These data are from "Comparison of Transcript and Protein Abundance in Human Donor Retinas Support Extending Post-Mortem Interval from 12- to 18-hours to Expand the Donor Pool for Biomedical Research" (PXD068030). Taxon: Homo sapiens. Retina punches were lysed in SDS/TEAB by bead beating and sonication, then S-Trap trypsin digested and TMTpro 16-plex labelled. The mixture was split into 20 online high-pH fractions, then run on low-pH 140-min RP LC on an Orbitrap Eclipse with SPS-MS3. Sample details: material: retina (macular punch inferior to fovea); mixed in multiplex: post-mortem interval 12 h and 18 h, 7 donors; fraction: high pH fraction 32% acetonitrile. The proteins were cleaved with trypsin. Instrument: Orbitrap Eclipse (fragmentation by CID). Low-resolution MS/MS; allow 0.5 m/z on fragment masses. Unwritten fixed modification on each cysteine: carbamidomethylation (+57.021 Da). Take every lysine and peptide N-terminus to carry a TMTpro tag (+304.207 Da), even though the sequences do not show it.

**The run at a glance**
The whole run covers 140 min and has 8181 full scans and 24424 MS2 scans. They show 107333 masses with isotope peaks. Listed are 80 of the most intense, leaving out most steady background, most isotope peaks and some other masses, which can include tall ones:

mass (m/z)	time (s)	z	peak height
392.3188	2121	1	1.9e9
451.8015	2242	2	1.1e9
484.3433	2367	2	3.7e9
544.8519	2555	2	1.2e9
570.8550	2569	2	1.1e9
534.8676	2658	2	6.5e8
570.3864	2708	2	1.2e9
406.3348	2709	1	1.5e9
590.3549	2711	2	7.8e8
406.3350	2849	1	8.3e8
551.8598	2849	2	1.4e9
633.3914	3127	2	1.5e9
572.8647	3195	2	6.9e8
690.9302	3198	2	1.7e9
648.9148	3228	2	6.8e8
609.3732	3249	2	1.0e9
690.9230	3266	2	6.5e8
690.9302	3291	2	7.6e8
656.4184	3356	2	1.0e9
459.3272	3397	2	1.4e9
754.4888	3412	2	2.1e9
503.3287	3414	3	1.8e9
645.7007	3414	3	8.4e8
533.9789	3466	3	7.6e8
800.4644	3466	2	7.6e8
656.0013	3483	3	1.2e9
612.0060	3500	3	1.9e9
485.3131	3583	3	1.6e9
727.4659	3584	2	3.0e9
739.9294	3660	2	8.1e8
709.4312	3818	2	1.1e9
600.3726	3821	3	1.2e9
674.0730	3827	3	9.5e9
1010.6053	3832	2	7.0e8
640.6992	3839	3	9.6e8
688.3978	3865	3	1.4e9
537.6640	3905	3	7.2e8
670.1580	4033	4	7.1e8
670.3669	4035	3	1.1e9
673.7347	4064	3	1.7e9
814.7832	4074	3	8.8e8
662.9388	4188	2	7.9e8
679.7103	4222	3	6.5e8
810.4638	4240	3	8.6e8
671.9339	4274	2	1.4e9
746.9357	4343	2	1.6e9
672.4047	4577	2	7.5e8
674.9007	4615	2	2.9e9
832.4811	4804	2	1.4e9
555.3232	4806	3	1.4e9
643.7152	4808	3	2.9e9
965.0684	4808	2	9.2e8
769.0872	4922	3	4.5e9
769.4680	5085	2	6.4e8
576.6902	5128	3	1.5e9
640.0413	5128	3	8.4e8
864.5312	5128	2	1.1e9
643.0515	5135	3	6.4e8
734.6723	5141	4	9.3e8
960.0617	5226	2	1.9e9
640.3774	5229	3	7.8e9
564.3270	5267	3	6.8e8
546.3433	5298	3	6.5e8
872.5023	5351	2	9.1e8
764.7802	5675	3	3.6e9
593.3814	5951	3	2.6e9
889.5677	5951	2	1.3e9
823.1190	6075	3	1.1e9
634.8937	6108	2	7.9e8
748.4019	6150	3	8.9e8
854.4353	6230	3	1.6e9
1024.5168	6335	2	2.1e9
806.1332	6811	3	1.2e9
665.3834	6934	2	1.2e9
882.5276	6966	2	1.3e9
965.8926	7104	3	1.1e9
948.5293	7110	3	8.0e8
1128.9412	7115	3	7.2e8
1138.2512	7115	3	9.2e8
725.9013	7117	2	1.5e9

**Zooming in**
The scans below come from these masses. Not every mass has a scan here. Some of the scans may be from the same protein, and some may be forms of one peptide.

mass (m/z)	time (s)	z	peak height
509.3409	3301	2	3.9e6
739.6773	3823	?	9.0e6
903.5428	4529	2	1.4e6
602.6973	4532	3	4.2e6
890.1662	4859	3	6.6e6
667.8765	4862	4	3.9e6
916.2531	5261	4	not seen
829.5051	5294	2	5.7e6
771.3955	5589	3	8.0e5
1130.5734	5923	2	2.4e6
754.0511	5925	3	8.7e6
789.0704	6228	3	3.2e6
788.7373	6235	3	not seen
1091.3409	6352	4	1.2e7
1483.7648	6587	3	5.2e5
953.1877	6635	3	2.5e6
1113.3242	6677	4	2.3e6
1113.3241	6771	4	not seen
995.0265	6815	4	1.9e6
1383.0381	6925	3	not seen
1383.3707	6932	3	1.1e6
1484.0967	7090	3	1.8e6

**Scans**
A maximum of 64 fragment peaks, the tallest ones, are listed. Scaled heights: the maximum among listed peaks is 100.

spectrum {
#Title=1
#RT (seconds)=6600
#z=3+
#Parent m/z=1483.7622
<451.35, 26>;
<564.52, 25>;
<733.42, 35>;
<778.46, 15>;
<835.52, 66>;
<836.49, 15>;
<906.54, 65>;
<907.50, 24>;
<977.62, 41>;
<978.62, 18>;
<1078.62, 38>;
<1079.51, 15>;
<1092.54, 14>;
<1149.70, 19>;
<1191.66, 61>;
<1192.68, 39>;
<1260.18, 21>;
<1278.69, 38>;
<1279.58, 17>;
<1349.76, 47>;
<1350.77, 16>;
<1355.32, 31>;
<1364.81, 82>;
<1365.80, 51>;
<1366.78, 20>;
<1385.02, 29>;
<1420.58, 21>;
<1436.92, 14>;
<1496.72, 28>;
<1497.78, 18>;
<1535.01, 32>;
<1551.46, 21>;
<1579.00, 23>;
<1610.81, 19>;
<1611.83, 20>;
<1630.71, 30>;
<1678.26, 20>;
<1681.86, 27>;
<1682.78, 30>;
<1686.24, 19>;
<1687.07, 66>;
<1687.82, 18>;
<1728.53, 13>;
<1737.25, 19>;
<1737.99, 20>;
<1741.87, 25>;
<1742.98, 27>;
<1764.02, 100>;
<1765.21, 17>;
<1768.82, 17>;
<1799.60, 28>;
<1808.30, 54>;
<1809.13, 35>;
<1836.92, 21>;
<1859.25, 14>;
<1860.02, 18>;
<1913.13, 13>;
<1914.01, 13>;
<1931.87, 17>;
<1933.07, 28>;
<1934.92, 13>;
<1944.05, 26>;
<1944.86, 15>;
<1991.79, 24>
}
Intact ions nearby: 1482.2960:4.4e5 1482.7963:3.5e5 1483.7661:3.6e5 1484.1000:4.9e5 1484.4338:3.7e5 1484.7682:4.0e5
Putative peptide: ATQQPFDVSAFNASYSDSGLFGIYTISQATAAGDVIK
Match probability: 0.99
From: Cytochrome b-c1 complex subunit 2, mitochondrial (UQCRC2, P22695)
Peak labels:
y1 451.35
y2 564.52
b4 733.42
y4 778.46
y5 835.52
y5 iso1 836.49
y6 906.54
y6 iso1 907.50
y7 977.62
y7 iso1 978.62
y8 1078.62
y8 iso1 1079.51
b7 1092.54
y9 1149.70
b8 1191.66
b8 iso1 1192.68
b9 1278.69
b9 iso1 1279.58
b10 1349.76
b10 iso1 1350.77
y11 1364.81
y11 iso1 1365.80
y24(2+) 1385.02
y25(2+) 1420.58
b11 1496.72
b11 iso1 1497.78
y13 1579.00
b12 1610.81
b12 iso1 1611.83
b13 1681.86
b13 iso1 1682.78
b29(2+) 1686.24
y31(2+) or b30(2+) 1737.25
y14 1741.87
y14 iso1 1742.98
b14 1768.82
b32(2+) 1808.30
y33(2+) 1859.25
b15 1931.87

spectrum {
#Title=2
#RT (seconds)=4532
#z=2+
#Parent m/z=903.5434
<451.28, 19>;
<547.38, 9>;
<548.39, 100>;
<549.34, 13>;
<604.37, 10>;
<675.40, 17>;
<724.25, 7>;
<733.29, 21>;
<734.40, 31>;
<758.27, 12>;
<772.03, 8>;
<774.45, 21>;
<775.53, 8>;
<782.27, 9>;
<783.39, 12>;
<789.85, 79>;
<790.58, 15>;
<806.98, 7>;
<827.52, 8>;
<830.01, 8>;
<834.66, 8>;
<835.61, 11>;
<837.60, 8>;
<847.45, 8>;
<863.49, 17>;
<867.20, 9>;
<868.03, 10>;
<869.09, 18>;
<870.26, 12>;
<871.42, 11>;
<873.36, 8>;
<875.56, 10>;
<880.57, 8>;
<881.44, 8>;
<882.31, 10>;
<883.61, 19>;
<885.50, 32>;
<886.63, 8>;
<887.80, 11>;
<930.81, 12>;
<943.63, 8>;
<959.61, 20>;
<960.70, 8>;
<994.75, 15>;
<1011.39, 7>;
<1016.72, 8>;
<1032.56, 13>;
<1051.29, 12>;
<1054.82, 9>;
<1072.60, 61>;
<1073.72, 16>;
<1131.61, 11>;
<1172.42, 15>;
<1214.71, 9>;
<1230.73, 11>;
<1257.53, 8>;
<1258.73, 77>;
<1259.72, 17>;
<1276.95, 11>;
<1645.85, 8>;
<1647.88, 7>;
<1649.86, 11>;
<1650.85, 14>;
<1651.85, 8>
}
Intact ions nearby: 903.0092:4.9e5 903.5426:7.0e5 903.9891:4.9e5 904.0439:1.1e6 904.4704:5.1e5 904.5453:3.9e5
Putative peptide: GEIAVNALWPK
Match probability: 0.99
From: Hydroxysteroid dehydrogenase-like protein 2 (HSDL2, Q6YN16)
Peak labels:
y1 451.28
y2 548.39
y2 iso1 549.34
b3 604.37
b4 675.40
y3 734.40
b5 774.45
b5 iso1 775.53
y4 847.45
b7 959.61
b7 iso1 960.70
y6 1032.56
b8 1072.60
b8 iso1 1073.72
y7 1131.61
a9 1230.73
b9 1258.73
b9 iso1 1259.72

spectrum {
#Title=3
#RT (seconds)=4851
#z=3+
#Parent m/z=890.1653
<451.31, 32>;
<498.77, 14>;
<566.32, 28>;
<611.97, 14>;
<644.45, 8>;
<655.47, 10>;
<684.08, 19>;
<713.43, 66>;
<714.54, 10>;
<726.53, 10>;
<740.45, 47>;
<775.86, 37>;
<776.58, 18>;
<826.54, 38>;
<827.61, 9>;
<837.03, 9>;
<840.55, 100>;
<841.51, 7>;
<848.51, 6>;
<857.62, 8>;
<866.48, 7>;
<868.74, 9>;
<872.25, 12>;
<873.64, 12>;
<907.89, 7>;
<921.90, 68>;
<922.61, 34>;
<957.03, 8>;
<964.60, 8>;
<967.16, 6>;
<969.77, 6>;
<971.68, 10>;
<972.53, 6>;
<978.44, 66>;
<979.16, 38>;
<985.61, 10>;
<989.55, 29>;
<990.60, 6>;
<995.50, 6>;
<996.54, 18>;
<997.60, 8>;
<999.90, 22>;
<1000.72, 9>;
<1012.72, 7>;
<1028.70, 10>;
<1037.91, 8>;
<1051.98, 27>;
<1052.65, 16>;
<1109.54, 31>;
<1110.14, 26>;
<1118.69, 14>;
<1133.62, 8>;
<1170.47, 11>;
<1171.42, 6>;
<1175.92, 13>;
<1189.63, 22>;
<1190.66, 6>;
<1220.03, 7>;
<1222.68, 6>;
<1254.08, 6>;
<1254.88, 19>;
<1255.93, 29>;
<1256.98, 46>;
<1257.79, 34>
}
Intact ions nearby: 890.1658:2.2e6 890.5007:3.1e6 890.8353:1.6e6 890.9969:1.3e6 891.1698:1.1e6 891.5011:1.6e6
Putative peptide: KMGAPESGLAEYLFDK
Match probability: 0.99
From: Ferritin heavy chain (FTH1, P02794)
Peak labels:
y1 451.31
b4(2+) 498.77
y2 566.32
b6(2+) 611.97
b7(2+) 655.47
b8(2+) 684.08
y3 713.43
y3 iso1 714.54
b9(2+) 740.45
b10(2+) 775.86
y4 826.54
y4 iso1 827.61
y12(2+) 837.03
a2 or b11(2+) 840.55
b12(2+) 921.90
b13(2+) 978.44
y5 989.55
y5 iso1 990.60
b4 996.54
b4 iso1 997.60
b14(2+) 1051.98
b15(2+) 1109.54
y6 1118.69
y7 1189.63
y7 iso1 1190.66
b6 1222.68

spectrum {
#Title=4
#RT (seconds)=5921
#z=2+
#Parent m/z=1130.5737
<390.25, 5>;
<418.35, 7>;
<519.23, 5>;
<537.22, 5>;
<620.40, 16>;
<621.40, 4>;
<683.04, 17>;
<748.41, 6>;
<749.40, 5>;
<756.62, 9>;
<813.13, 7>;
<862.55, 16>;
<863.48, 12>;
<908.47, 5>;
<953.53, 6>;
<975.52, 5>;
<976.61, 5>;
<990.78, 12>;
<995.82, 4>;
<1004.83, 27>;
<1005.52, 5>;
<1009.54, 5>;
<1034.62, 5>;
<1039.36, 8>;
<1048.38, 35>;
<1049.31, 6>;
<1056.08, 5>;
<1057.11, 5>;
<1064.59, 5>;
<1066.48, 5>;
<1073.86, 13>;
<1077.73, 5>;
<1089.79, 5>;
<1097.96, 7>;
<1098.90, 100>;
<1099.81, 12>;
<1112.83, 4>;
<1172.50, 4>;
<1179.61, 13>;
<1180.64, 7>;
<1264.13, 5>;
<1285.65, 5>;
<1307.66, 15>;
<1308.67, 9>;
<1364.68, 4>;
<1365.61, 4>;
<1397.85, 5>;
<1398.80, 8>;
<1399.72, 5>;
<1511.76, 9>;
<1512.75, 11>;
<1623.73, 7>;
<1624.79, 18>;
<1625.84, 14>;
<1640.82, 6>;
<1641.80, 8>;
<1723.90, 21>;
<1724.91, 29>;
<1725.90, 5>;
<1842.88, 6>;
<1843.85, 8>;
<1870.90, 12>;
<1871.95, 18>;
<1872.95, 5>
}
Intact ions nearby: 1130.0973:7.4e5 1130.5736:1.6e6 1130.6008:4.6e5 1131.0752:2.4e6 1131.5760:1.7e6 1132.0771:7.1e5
Putative peptide: LSDQCTGLQGFLVFHSF
Match probability: 0.99
From: Tubulin alpha-4A chain (TUBA4A, P68366)
Peak labels:
b1 418.35
y4-18 519.23
y4 537.22
b3 620.40
b3 iso1 621.40
b4 748.41
y6 749.40
b5 908.47
y8 953.53
b15(2+) 1004.83
b6 1009.54
b16(2+) or b7-18 1048.38
y9-17 1064.59
b7 1066.48
b8 1179.61
b8 iso1 1180.64
b9 1307.66
b9 iso1 1308.67
b10 1364.68
b11 1511.76
y13 1512.75
y14-17 1623.73
b12 1624.79
b12 iso1 1625.84
y14 1640.82
b13 1723.90
y16 1842.88
b14 1870.90

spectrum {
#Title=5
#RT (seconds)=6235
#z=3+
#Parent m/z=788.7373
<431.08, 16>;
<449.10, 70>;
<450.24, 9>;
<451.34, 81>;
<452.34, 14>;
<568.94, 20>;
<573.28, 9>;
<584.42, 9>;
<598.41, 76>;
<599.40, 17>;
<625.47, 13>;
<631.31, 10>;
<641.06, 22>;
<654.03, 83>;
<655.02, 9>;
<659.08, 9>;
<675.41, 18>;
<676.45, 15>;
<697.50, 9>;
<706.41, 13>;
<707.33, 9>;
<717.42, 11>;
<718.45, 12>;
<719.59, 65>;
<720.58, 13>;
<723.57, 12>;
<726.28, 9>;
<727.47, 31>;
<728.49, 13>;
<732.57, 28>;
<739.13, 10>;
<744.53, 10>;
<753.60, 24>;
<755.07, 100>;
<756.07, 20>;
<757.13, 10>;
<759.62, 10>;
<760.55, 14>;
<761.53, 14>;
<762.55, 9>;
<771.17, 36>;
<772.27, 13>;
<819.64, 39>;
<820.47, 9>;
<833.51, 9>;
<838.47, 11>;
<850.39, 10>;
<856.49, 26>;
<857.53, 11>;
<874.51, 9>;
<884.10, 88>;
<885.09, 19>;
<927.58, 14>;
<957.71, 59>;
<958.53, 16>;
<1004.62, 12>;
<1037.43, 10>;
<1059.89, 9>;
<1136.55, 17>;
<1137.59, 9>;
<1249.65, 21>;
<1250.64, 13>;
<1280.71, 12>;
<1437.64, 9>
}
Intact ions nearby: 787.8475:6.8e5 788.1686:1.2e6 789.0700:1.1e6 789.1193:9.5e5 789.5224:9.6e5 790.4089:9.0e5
Putative peptide: YGMSMYVLGMAEEFK
Match probability: 0.99
From: Hydroxysteroid dehydrogenase-like protein 2 (HSDL2, Q6YN16)
Peak labels:
y1 451.34
y1 iso1 452.34
b7(2+) 568.94
y2 598.41
y2 iso1 599.40
b8(2+) 625.47
b9(2+) 654.03
b10(2+) 719.59
y3 727.47
y3 iso1 728.49
b11(2+) 755.07
b12(2+) 819.64
y4-18 838.47
y4 856.49
y4 iso1 857.53
b5 874.51
b13(2+) 884.10
y5 927.58
b14(2+) 957.71
b6 1037.43
b7 1136.55
b7 iso1 1137.59
b8 1249.65
b8 iso1 1250.64
b10 1437.64

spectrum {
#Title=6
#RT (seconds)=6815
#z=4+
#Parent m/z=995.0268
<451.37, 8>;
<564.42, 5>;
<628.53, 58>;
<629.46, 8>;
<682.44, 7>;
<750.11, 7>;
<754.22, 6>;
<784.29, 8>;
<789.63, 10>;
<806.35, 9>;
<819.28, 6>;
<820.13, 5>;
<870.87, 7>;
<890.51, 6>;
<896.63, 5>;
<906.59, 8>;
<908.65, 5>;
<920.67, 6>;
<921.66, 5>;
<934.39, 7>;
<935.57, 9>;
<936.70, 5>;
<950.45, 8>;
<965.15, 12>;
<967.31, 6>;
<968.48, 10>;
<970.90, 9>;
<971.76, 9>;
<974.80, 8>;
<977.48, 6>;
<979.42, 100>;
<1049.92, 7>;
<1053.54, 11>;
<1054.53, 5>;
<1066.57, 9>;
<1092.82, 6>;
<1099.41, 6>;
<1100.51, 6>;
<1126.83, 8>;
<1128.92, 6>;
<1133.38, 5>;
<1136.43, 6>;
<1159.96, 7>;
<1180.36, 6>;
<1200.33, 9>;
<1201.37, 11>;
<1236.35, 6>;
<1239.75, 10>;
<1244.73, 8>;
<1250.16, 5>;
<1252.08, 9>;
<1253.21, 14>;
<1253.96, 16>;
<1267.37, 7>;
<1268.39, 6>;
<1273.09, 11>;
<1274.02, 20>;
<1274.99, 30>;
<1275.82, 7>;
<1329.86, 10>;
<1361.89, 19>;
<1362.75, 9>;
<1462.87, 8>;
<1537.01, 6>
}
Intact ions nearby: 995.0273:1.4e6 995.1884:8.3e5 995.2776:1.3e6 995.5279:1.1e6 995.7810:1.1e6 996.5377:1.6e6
Putative peptide: AFAMIIDKLEEDISSSM(ox)TN(deam)STAASRPPVTLR
Match probability: 0.95
From: Poly(rC)-binding protein 2 (PCBP2, Q15366)
Peak labels:
y12(2+) 628.53
y6 682.44
b8(2+) 750.11
y22(3+) 789.63
b9(2+) 806.35
b11(2+) 935.57
y9-17 979.42
b7 1066.57
b16(2+) 1180.36
y30(3+) 1201.37
b17-18(2+) 1244.73
b17(2+) 1253.96
b19(2+) 1361.89

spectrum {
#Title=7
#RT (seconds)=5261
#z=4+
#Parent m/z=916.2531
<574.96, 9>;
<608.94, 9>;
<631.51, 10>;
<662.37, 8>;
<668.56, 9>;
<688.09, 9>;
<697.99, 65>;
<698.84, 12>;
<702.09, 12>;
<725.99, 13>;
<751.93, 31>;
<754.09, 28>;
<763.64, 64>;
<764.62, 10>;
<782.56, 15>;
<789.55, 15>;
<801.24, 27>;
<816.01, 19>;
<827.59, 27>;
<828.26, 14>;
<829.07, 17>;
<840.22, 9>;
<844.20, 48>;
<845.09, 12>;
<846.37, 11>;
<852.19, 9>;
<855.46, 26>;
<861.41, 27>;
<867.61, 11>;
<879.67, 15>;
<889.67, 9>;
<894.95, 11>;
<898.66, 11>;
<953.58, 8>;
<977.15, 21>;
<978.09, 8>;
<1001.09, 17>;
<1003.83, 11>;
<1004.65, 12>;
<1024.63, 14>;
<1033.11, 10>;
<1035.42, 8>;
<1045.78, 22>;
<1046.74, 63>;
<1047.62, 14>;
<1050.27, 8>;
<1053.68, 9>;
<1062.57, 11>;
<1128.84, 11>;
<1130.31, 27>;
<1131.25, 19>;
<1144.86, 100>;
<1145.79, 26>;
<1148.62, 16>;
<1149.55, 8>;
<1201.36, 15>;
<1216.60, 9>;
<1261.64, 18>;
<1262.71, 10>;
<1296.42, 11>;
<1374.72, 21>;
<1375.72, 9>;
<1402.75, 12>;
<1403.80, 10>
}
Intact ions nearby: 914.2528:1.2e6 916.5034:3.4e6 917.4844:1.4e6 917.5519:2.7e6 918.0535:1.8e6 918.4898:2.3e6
Putative peptide: unknown

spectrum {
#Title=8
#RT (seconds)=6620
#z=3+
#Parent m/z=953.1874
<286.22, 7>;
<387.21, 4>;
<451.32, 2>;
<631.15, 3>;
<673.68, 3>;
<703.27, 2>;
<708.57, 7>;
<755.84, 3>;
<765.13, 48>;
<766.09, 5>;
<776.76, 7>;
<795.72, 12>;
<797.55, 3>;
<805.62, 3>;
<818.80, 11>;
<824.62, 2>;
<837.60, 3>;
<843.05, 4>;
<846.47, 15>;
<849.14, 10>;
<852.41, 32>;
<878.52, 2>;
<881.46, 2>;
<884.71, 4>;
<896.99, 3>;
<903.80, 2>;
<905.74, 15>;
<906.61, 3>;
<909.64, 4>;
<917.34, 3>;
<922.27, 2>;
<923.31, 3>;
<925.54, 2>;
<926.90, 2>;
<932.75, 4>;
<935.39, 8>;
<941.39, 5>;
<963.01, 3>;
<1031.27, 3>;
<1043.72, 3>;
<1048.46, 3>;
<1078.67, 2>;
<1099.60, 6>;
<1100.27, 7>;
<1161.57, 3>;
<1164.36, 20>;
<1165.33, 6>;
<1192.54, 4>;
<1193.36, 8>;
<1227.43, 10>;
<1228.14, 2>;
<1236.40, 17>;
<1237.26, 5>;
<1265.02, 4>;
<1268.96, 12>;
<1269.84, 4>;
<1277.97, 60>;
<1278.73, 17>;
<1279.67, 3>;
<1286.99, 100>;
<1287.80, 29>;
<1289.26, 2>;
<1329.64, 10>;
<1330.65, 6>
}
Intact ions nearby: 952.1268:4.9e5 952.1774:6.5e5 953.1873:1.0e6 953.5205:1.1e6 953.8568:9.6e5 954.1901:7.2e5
Putative peptide: EHILPSLAHLLPALDCLEGSTPGL
Match probability: 0.99
From: Haloacid dehalogenase-like hydrolase domain-containing protein 3 (HDHD3, Q9BSH5)
Peak labels:
y4 387.21
b11(2+) 765.13
b19(3+) 795.72
b4 797.55
b13(2+) 849.14
b21-18(3+) 852.41
b14(2+) 905.74
y20(2+) 1031.27
y10 1048.46
b17(2+) 1099.60
y11 1161.57
b18(2+) 1164.36
b20-18(2+) 1227.43
b20(2+) 1236.40
b21-18(2+) 1277.97
b21(2+) 1286.99
y13 1329.64
y13 iso1 1330.65

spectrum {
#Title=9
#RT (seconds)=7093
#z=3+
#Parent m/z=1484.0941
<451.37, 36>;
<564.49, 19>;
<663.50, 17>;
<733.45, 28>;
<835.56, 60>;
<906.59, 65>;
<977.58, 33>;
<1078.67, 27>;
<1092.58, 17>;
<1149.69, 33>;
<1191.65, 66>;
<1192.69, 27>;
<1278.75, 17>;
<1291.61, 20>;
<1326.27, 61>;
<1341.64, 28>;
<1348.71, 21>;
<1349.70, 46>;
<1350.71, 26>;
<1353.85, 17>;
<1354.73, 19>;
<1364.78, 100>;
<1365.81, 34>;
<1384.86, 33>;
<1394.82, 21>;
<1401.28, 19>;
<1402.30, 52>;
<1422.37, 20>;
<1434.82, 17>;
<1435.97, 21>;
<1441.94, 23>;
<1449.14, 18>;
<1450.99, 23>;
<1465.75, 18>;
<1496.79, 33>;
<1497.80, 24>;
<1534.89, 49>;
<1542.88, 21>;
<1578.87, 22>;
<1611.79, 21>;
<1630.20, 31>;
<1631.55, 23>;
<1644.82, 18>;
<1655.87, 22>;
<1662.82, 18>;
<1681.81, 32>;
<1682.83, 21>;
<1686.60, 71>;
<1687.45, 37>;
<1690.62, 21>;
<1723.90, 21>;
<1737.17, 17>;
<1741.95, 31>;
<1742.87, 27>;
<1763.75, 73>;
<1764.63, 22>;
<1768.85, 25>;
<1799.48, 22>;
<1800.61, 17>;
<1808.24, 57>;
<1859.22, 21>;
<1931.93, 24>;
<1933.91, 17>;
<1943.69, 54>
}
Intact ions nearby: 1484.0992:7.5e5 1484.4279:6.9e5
Putative peptide: ATQQPFDVSAFNASYSDSGLFGIYTISQATAAGDVIK picked at isotope +1
Match probability: 0.40
Runners-up: ATQQPFDVSAFNASYSDSGLFGIYTISQ(deam)ATAAGDVIK, 0.25; ATQQPFDVSAFN(deam)ASYSDSGLFGIYTISQATAAGDVIK, 0.20; another sequence or form, 0.15
From: Cytochrome b-c1 complex subunit 2, mitochondrial (UQCRC2, P22695)
Peak labels under the best match:
y1 451.37
y2 564.49
y3 663.50
b4 733.45
y5 835.56
y6 906.59
y7 or b6 977.58
y8 1078.67
b7 1092.58
y9 1149.69
b8 1191.65
b8 iso1 1192.69
b9 1278.75
y23(2+) 1341.64
b10 1349.70
b10 iso1 1350.71
b23(2+) 1354.73
y11 1364.78
y11 iso1 1365.81
y24(2+) 1384.86
b11 1496.79
b11 iso1 1497.80
y13 1578.87
y29(2+) 1630.20
b13 1681.81
b13 iso1 1682.83
b29(2+) 1686.60
y14-18 1723.90
y31(2+) or b30(2+) 1737.17
y14 1741.95
y14 iso1 1742.87
b14 1768.85
b32(2+) 1808.24
y33(2+) 1859.22
b15 1931.93
b35(2+) 1943.69

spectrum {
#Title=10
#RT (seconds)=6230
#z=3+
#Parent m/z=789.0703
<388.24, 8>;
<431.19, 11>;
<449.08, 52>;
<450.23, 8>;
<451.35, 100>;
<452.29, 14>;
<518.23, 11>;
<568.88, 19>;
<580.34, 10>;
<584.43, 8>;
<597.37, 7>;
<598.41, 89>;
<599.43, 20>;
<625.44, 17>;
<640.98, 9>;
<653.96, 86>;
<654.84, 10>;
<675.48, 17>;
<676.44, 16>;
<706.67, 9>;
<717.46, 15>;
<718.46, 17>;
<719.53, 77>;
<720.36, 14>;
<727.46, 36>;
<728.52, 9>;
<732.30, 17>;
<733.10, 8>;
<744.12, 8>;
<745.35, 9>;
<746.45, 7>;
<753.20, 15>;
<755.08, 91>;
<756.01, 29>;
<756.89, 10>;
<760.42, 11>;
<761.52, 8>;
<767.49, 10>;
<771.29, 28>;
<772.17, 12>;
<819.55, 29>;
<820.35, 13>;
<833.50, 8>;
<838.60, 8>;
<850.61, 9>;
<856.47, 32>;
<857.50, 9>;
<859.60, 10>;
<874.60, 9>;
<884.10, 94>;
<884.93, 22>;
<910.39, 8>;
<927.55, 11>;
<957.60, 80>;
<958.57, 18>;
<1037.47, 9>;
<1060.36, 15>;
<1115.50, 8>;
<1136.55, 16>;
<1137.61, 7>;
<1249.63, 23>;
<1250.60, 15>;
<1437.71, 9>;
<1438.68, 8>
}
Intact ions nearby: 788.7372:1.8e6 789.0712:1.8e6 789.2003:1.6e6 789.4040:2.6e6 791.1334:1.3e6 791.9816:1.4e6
Putative peptide: YGMSMYVLGMAEEFK picked at isotope +1
Match probability: 0.99
From: Hydroxysteroid dehydrogenase-like protein 2 (HSDL2, Q6YN16)
Peak labels:
y1 451.35
y1 iso1 452.29
b7(2+) 568.88
y2 598.41
y2 iso1 599.43
b8(2+) 625.44
b9(2+) 653.96
b10(2+) 719.53
y3 727.46
y3 iso1 728.52
b11(2+) 755.08
b12(2+) 819.55
y4 856.47
y4 iso1 857.50
b13(2+) 884.10
y5 927.55
b14(2+) 957.60
b6 1037.47
y7 1115.50
b7 1136.55
b7 iso1 1137.61
b8 1249.63
b8 iso1 1250.60
b10 1437.71
b10 iso1 1438.68

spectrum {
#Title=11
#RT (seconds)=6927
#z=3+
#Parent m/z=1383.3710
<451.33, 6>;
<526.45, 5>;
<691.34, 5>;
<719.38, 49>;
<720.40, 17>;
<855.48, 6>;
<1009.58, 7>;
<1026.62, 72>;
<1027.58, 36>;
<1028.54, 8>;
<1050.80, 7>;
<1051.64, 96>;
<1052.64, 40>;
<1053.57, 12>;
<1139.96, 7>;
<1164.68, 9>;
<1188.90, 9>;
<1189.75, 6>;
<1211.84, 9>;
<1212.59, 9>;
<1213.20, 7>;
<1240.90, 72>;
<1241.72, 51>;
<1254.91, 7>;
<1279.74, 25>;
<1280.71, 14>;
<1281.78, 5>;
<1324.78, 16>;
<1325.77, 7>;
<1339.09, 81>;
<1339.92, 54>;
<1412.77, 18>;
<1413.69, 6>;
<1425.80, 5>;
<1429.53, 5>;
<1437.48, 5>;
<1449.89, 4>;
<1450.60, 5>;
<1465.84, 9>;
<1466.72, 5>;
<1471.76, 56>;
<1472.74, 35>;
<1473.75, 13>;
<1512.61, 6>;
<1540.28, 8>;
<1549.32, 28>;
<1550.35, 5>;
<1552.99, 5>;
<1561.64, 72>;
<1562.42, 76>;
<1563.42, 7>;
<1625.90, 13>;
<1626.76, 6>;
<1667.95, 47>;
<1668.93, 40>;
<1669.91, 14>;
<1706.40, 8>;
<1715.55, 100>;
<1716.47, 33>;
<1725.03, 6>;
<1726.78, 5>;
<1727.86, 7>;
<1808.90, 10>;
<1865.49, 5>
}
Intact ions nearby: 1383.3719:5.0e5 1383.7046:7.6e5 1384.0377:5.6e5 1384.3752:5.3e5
Putative peptide: NNWPPLPSNFPVGPCFYQDFSVDIPVEFQK picked at isotope +1
Match probability: 0.55
Runners-up: NNWPPLPSNFPVGPCFYQ(deam)DFSVDIPVEFQK, 0.40
Either deamidation, or the instrument picked a heavier isotope.
From: Secretory carrier-associated membrane protein 1 (SCAMP1, O15126)
Peak labels under the best match:
y1 451.33
y6(2+) 526.45
a3 691.34
b3 719.38
b3 iso1 720.40
y4 855.48
b6-17 1009.58
b6 1026.62
b6 iso1 1027.58
y6 1051.64
y6 iso1 1052.64
y7 1164.68
y17(2+) 1211.84
y18(2+) 1240.90
y8 1279.74
y8 iso1 1280.71
b9 1324.78
b9 iso1 1325.77
y20(2+) 1339.09
b22-18(2+) 1425.80
y10 1465.84
y10 iso1 1466.72
b10 1471.76
b10 iso1 1472.74
y24(2+) 1561.64
b12 1667.95
b12 iso1 1668.93
b13 1725.03
y12 1727.86

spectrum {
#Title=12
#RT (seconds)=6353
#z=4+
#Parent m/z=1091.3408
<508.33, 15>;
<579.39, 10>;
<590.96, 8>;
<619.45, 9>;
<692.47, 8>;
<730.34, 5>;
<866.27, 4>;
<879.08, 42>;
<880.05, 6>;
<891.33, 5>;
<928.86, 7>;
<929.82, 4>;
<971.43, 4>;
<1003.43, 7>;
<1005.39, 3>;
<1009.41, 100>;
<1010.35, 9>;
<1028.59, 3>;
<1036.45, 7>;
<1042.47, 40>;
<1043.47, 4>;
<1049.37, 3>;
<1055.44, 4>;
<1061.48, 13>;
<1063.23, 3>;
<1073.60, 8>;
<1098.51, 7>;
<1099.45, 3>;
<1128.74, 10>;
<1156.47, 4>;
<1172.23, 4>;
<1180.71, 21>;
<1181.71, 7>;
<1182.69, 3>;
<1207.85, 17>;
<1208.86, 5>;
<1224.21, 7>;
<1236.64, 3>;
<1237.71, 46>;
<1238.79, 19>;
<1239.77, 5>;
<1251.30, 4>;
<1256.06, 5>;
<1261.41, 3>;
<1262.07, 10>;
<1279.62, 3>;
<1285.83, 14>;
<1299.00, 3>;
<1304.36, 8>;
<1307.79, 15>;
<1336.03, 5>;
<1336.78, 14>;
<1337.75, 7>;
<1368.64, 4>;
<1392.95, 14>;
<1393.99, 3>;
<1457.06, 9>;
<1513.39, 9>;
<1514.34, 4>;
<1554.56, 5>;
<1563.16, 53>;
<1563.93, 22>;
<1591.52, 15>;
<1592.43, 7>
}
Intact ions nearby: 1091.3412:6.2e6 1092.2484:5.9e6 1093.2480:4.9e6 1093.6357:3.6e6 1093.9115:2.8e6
Putative peptide: FCEELDPEKPSDSLSASLGLQLVGPYDILAGK picked at isotope +1
Match probability: 0.98
From: Histone PARylation factor 1 (HPF1, Q9NWY4)
Peak labels:
y2 508.33
y3 579.39
y8(2+) 590.96
y9(2+) 619.45
y4 692.47
b9(2+) 879.08
b12(2+) 1028.59
b6 1098.51
b6 iso1 1099.45
b14(2+) 1128.74
b15(2+) 1172.23
y8 1180.71
y8 iso1 1181.71
b16(2+) or y29(3+) 1207.85
y9 1237.71
y9 iso1 1238.79
b17(2+) 1251.30
b18(2+) 1307.79
y10 1336.78
y10 iso1 1337.75
b20(2+) 1392.95
b21(2+) 1457.06
b22(2+) 1513.39
b23(2+) 1563.16
b24(2+) 1591.52

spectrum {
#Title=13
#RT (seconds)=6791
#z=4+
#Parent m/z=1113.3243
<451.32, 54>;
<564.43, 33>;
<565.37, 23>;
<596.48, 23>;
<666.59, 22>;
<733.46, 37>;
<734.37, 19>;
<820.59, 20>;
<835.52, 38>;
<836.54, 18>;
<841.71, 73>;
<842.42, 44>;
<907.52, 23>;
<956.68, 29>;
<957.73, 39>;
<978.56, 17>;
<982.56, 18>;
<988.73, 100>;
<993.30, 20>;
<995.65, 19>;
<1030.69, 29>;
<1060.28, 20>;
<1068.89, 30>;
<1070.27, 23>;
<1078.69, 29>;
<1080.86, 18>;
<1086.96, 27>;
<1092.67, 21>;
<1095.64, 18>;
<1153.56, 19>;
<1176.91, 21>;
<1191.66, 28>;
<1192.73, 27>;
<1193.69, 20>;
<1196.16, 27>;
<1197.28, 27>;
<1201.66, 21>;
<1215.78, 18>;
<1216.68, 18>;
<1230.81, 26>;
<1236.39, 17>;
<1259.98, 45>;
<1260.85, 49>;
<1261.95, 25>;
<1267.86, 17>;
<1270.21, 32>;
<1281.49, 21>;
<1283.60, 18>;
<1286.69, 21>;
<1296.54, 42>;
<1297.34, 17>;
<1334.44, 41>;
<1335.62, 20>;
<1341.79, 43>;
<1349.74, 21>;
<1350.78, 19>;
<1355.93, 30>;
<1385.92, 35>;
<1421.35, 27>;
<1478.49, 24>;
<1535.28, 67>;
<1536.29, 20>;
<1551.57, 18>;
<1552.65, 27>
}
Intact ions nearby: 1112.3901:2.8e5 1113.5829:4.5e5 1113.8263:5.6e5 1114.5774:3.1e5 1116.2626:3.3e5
Putative peptide: ATQQPFDVSAFNASYSDSGLFGIYTISQATAAGDVIK picked at isotope +1
Match probability: 0.85
Runners-up: another sequence or form, 0.15
From: Cytochrome b-c1 complex subunit 2, mitochondrial (UQCRC2, P22695)
Peak labels:
y1 451.32
y2 564.43
b4 733.46
b4 iso1 734.37
y5 835.52
y5 iso1 836.54
y16(2+) 956.68
y8 1078.69
y18(2+) 1086.96
b7 1092.67
b8 1191.66
b20(2+) 1196.16
y22(2+) 1259.98
b21-18(2+) 1260.85
b10 1349.74
b10 iso1 1350.78

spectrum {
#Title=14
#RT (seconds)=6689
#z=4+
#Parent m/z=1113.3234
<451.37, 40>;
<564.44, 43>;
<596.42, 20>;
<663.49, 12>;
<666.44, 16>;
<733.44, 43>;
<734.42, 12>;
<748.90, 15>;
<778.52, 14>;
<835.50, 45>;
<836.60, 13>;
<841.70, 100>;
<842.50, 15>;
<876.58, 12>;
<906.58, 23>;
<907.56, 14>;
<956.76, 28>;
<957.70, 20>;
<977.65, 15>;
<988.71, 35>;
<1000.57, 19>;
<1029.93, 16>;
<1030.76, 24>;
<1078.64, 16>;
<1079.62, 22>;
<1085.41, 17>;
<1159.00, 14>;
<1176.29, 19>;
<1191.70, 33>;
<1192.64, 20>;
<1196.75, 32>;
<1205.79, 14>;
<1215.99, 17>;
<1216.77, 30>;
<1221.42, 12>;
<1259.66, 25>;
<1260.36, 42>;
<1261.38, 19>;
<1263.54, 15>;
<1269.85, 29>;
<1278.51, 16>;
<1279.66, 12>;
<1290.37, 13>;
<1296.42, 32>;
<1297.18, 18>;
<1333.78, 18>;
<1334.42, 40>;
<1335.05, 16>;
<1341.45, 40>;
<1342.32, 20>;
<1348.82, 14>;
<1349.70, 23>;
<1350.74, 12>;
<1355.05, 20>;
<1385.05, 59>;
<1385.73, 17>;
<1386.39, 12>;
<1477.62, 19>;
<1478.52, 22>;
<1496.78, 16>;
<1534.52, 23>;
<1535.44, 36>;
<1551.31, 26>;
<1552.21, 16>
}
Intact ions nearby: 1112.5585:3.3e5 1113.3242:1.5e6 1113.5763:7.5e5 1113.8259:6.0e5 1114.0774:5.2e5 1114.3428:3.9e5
Putative peptide: ATQQPFDVSAFNASYSDSGLFGIYTISQATAAGDVIK picked at isotope +1
Match probability: 0.55
Runners-up: ATQQPFDVSAFN(deam)ASYSDSGLFGIYTISQATAAGDVIK, 0.20; another sequence or form, 0.25
From: Cytochrome b-c1 complex subunit 2, mitochondrial (UQCRC2, P22695), if the peptide is right
Peak labels under the best match:
y1 451.37
y2 564.44
y3 663.49
b4 733.44
b4 iso1 734.42
y4 778.52
y5 835.50
y5 iso1 836.60
b13(2+) 841.70
y6 906.58
y6 iso1 907.56
y16(2+) 956.76
y7 977.65
y8 1078.64
y20(2+) 1159.00
b8 1191.70
b8 iso1 1192.64
y22(2+) or y10-18 1259.66
b21(2+) 1269.85
y23(2+) 1341.45
b10 1349.70
b10 iso1 1350.74
y24(2+) 1385.05
y26(2+) or b25-18(2+) 1477.62
b11 1496.78
b26-18(2+) 1534.52

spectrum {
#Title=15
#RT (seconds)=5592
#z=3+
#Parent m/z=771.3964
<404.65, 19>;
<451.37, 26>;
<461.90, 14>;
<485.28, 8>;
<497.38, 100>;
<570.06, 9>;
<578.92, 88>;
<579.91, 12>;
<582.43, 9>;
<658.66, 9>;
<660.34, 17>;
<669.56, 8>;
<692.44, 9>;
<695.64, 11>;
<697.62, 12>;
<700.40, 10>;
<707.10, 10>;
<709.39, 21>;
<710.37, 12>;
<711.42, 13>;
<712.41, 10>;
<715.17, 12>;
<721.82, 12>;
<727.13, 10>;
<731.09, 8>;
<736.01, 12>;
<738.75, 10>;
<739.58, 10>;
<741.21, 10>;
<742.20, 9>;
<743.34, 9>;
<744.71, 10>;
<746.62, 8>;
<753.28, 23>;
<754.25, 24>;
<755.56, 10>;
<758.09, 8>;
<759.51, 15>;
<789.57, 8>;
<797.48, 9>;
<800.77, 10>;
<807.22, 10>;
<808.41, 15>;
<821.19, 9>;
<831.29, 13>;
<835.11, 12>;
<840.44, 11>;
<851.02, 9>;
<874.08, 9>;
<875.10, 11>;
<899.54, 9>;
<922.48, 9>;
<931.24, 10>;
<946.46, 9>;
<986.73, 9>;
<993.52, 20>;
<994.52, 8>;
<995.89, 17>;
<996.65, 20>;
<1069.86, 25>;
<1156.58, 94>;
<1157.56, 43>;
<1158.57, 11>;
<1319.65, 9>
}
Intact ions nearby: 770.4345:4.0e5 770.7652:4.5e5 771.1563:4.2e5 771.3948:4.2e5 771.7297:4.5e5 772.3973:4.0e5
Putative peptide: GAYLVNAYPLDMSQYFR
Match probability: 0.99
From: Carnitine O-palmitoyltransferase 2, mitochondrial (CPT2, P23786)
Peak labels:
y3 485.28
b7(2+) 497.38
y9(2+) or b8(2+) 578.92
y10(2+) 660.34
y5 700.40
b4 709.39
b4 iso1 710.37
y12(2+) 753.28
b5 808.41
y6 831.29
b6 922.48
y7 946.46
b7 993.52
b7 iso1 994.52
b15(2+) 995.89
b8 or y9 1156.58
y10 1319.65

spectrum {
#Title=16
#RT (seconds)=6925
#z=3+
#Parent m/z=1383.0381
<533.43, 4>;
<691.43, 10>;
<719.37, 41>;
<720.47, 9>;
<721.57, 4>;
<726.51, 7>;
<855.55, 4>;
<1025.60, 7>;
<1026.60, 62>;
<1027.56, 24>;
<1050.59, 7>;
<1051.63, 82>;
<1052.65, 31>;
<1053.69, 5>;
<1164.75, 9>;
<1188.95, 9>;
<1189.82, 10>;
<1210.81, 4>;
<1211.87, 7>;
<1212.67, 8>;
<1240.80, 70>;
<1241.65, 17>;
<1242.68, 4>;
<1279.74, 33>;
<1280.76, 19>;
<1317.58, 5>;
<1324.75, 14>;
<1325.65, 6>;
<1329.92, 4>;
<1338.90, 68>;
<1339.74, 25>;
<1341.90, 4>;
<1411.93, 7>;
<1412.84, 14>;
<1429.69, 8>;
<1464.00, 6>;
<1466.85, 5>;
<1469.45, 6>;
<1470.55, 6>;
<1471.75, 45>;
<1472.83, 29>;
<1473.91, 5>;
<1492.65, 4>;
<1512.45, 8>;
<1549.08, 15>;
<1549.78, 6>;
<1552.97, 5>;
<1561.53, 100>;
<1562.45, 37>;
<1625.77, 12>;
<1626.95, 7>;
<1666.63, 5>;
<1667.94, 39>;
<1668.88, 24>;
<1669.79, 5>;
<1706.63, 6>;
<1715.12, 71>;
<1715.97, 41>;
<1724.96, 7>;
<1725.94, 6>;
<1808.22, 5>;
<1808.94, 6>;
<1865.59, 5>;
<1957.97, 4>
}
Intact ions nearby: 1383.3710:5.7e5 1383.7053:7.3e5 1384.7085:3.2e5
Putative peptide: NNWPPLPSNFPVGPCFYQDFSVDIPVEFQK
Match probability: 0.99
From: Secretory carrier-associated membrane protein 1 (SCAMP1, O15126)
Peak labels:
b2 533.43
a3 691.43
b3 719.37
b3 iso1 720.47
y3 726.51
y4 855.55
b6 1026.60
b6 iso1 1027.56
y6 1051.63
y6 iso1 1052.65
y7 1164.75
y18(2+) 1240.80
y8 1279.74
y8 iso1 1280.76
b9 1324.75
b9 iso1 1325.65
y20(2+) 1338.90
b20(2+) 1341.90
y22(2+) 1469.45
b10 1471.75
b10 iso1 1472.83
b24(2+) 1549.08
y24(2+) 1561.53
y26(2+) 1666.63
b12 1667.94
b12 iso1 1668.88
y27(2+) 1715.12
b13 1724.96
b13 iso1 1725.94
y28(2+) 1808.22

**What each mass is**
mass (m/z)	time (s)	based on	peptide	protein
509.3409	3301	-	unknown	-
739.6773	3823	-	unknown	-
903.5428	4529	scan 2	GEIAVNALWPK	HSDL2
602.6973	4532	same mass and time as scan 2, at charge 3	GEIAVNALWPK	HSDL2
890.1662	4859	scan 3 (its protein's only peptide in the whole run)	KMGAPESGLAEYLFDK	FTH1 (rests on one peptide)
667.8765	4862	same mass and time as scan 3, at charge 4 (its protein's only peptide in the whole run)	KMGAPESGLAEYLFDK	FTH1 (rests on one peptide)
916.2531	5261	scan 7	unknown	-
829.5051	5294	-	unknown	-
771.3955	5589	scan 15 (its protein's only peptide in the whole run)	GAYLVNAYPLDMSQYFR	CPT2 (rests on one peptide)
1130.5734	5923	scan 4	LSDQCTGLQGFLVFHSF	TUBA4A
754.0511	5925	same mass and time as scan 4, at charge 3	LSDQCTGLQGFLVFHSF	TUBA4A
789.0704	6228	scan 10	YGMSMYVLGMAEEFK picked at isotope +1	HSDL2
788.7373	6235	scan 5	YGMSMYVLGMAEEFK	HSDL2
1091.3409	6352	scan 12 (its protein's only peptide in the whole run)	FCEELDPEKPSDSLSASLGLQLVGPYDILAGK picked at isotope +1	HPF1 (rests on one peptide)
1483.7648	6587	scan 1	ATQQPFDVSAFNASYSDSGLFGIYTISQATAAGDVIK	UQCRC2
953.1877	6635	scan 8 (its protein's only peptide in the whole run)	EHILPSLAHLLPALDCLEGSTPGL	HDHD3 (rests on one peptide)
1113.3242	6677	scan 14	ATQQPFDVSAFNASYSDSGLFGIYTISQATAAGDVIK picked at isotope +1 (uncertain)	UQCRC2, if the peptide is right
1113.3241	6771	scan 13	ATQQPFDVSAFNASYSDSGLFGIYTISQATAAGDVIK picked at isotope +1	UQCRC2
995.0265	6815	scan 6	AFAMIIDKLEEDISSSM(ox)TN(deam)STAASRPPVTLR	PCBP2
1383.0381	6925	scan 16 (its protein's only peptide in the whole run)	NNWPPLPSNFPVGPCFYQDFSVDIPVEFQK	SCAMP1 (rests on one peptide)
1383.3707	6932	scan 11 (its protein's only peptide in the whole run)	NNWPPLPSNFPVGPCFYQDFSVDIPVEFQK picked at isotope +1 (uncertain)	SCAMP1 (rests on one peptide)
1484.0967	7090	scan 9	ATQQPFDVSAFNASYSDSGLFGIYTISQATAAGDVIK picked at isotope +1 (modification uncertain)	UQCRC2

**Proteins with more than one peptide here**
- Scans 2, 5 and 10: 2 peptides of Hydroxysteroid dehydrogenase-like protein 2 (HSDL2, Q6YN16). These scans cover residues 173-198 of its 418 residues.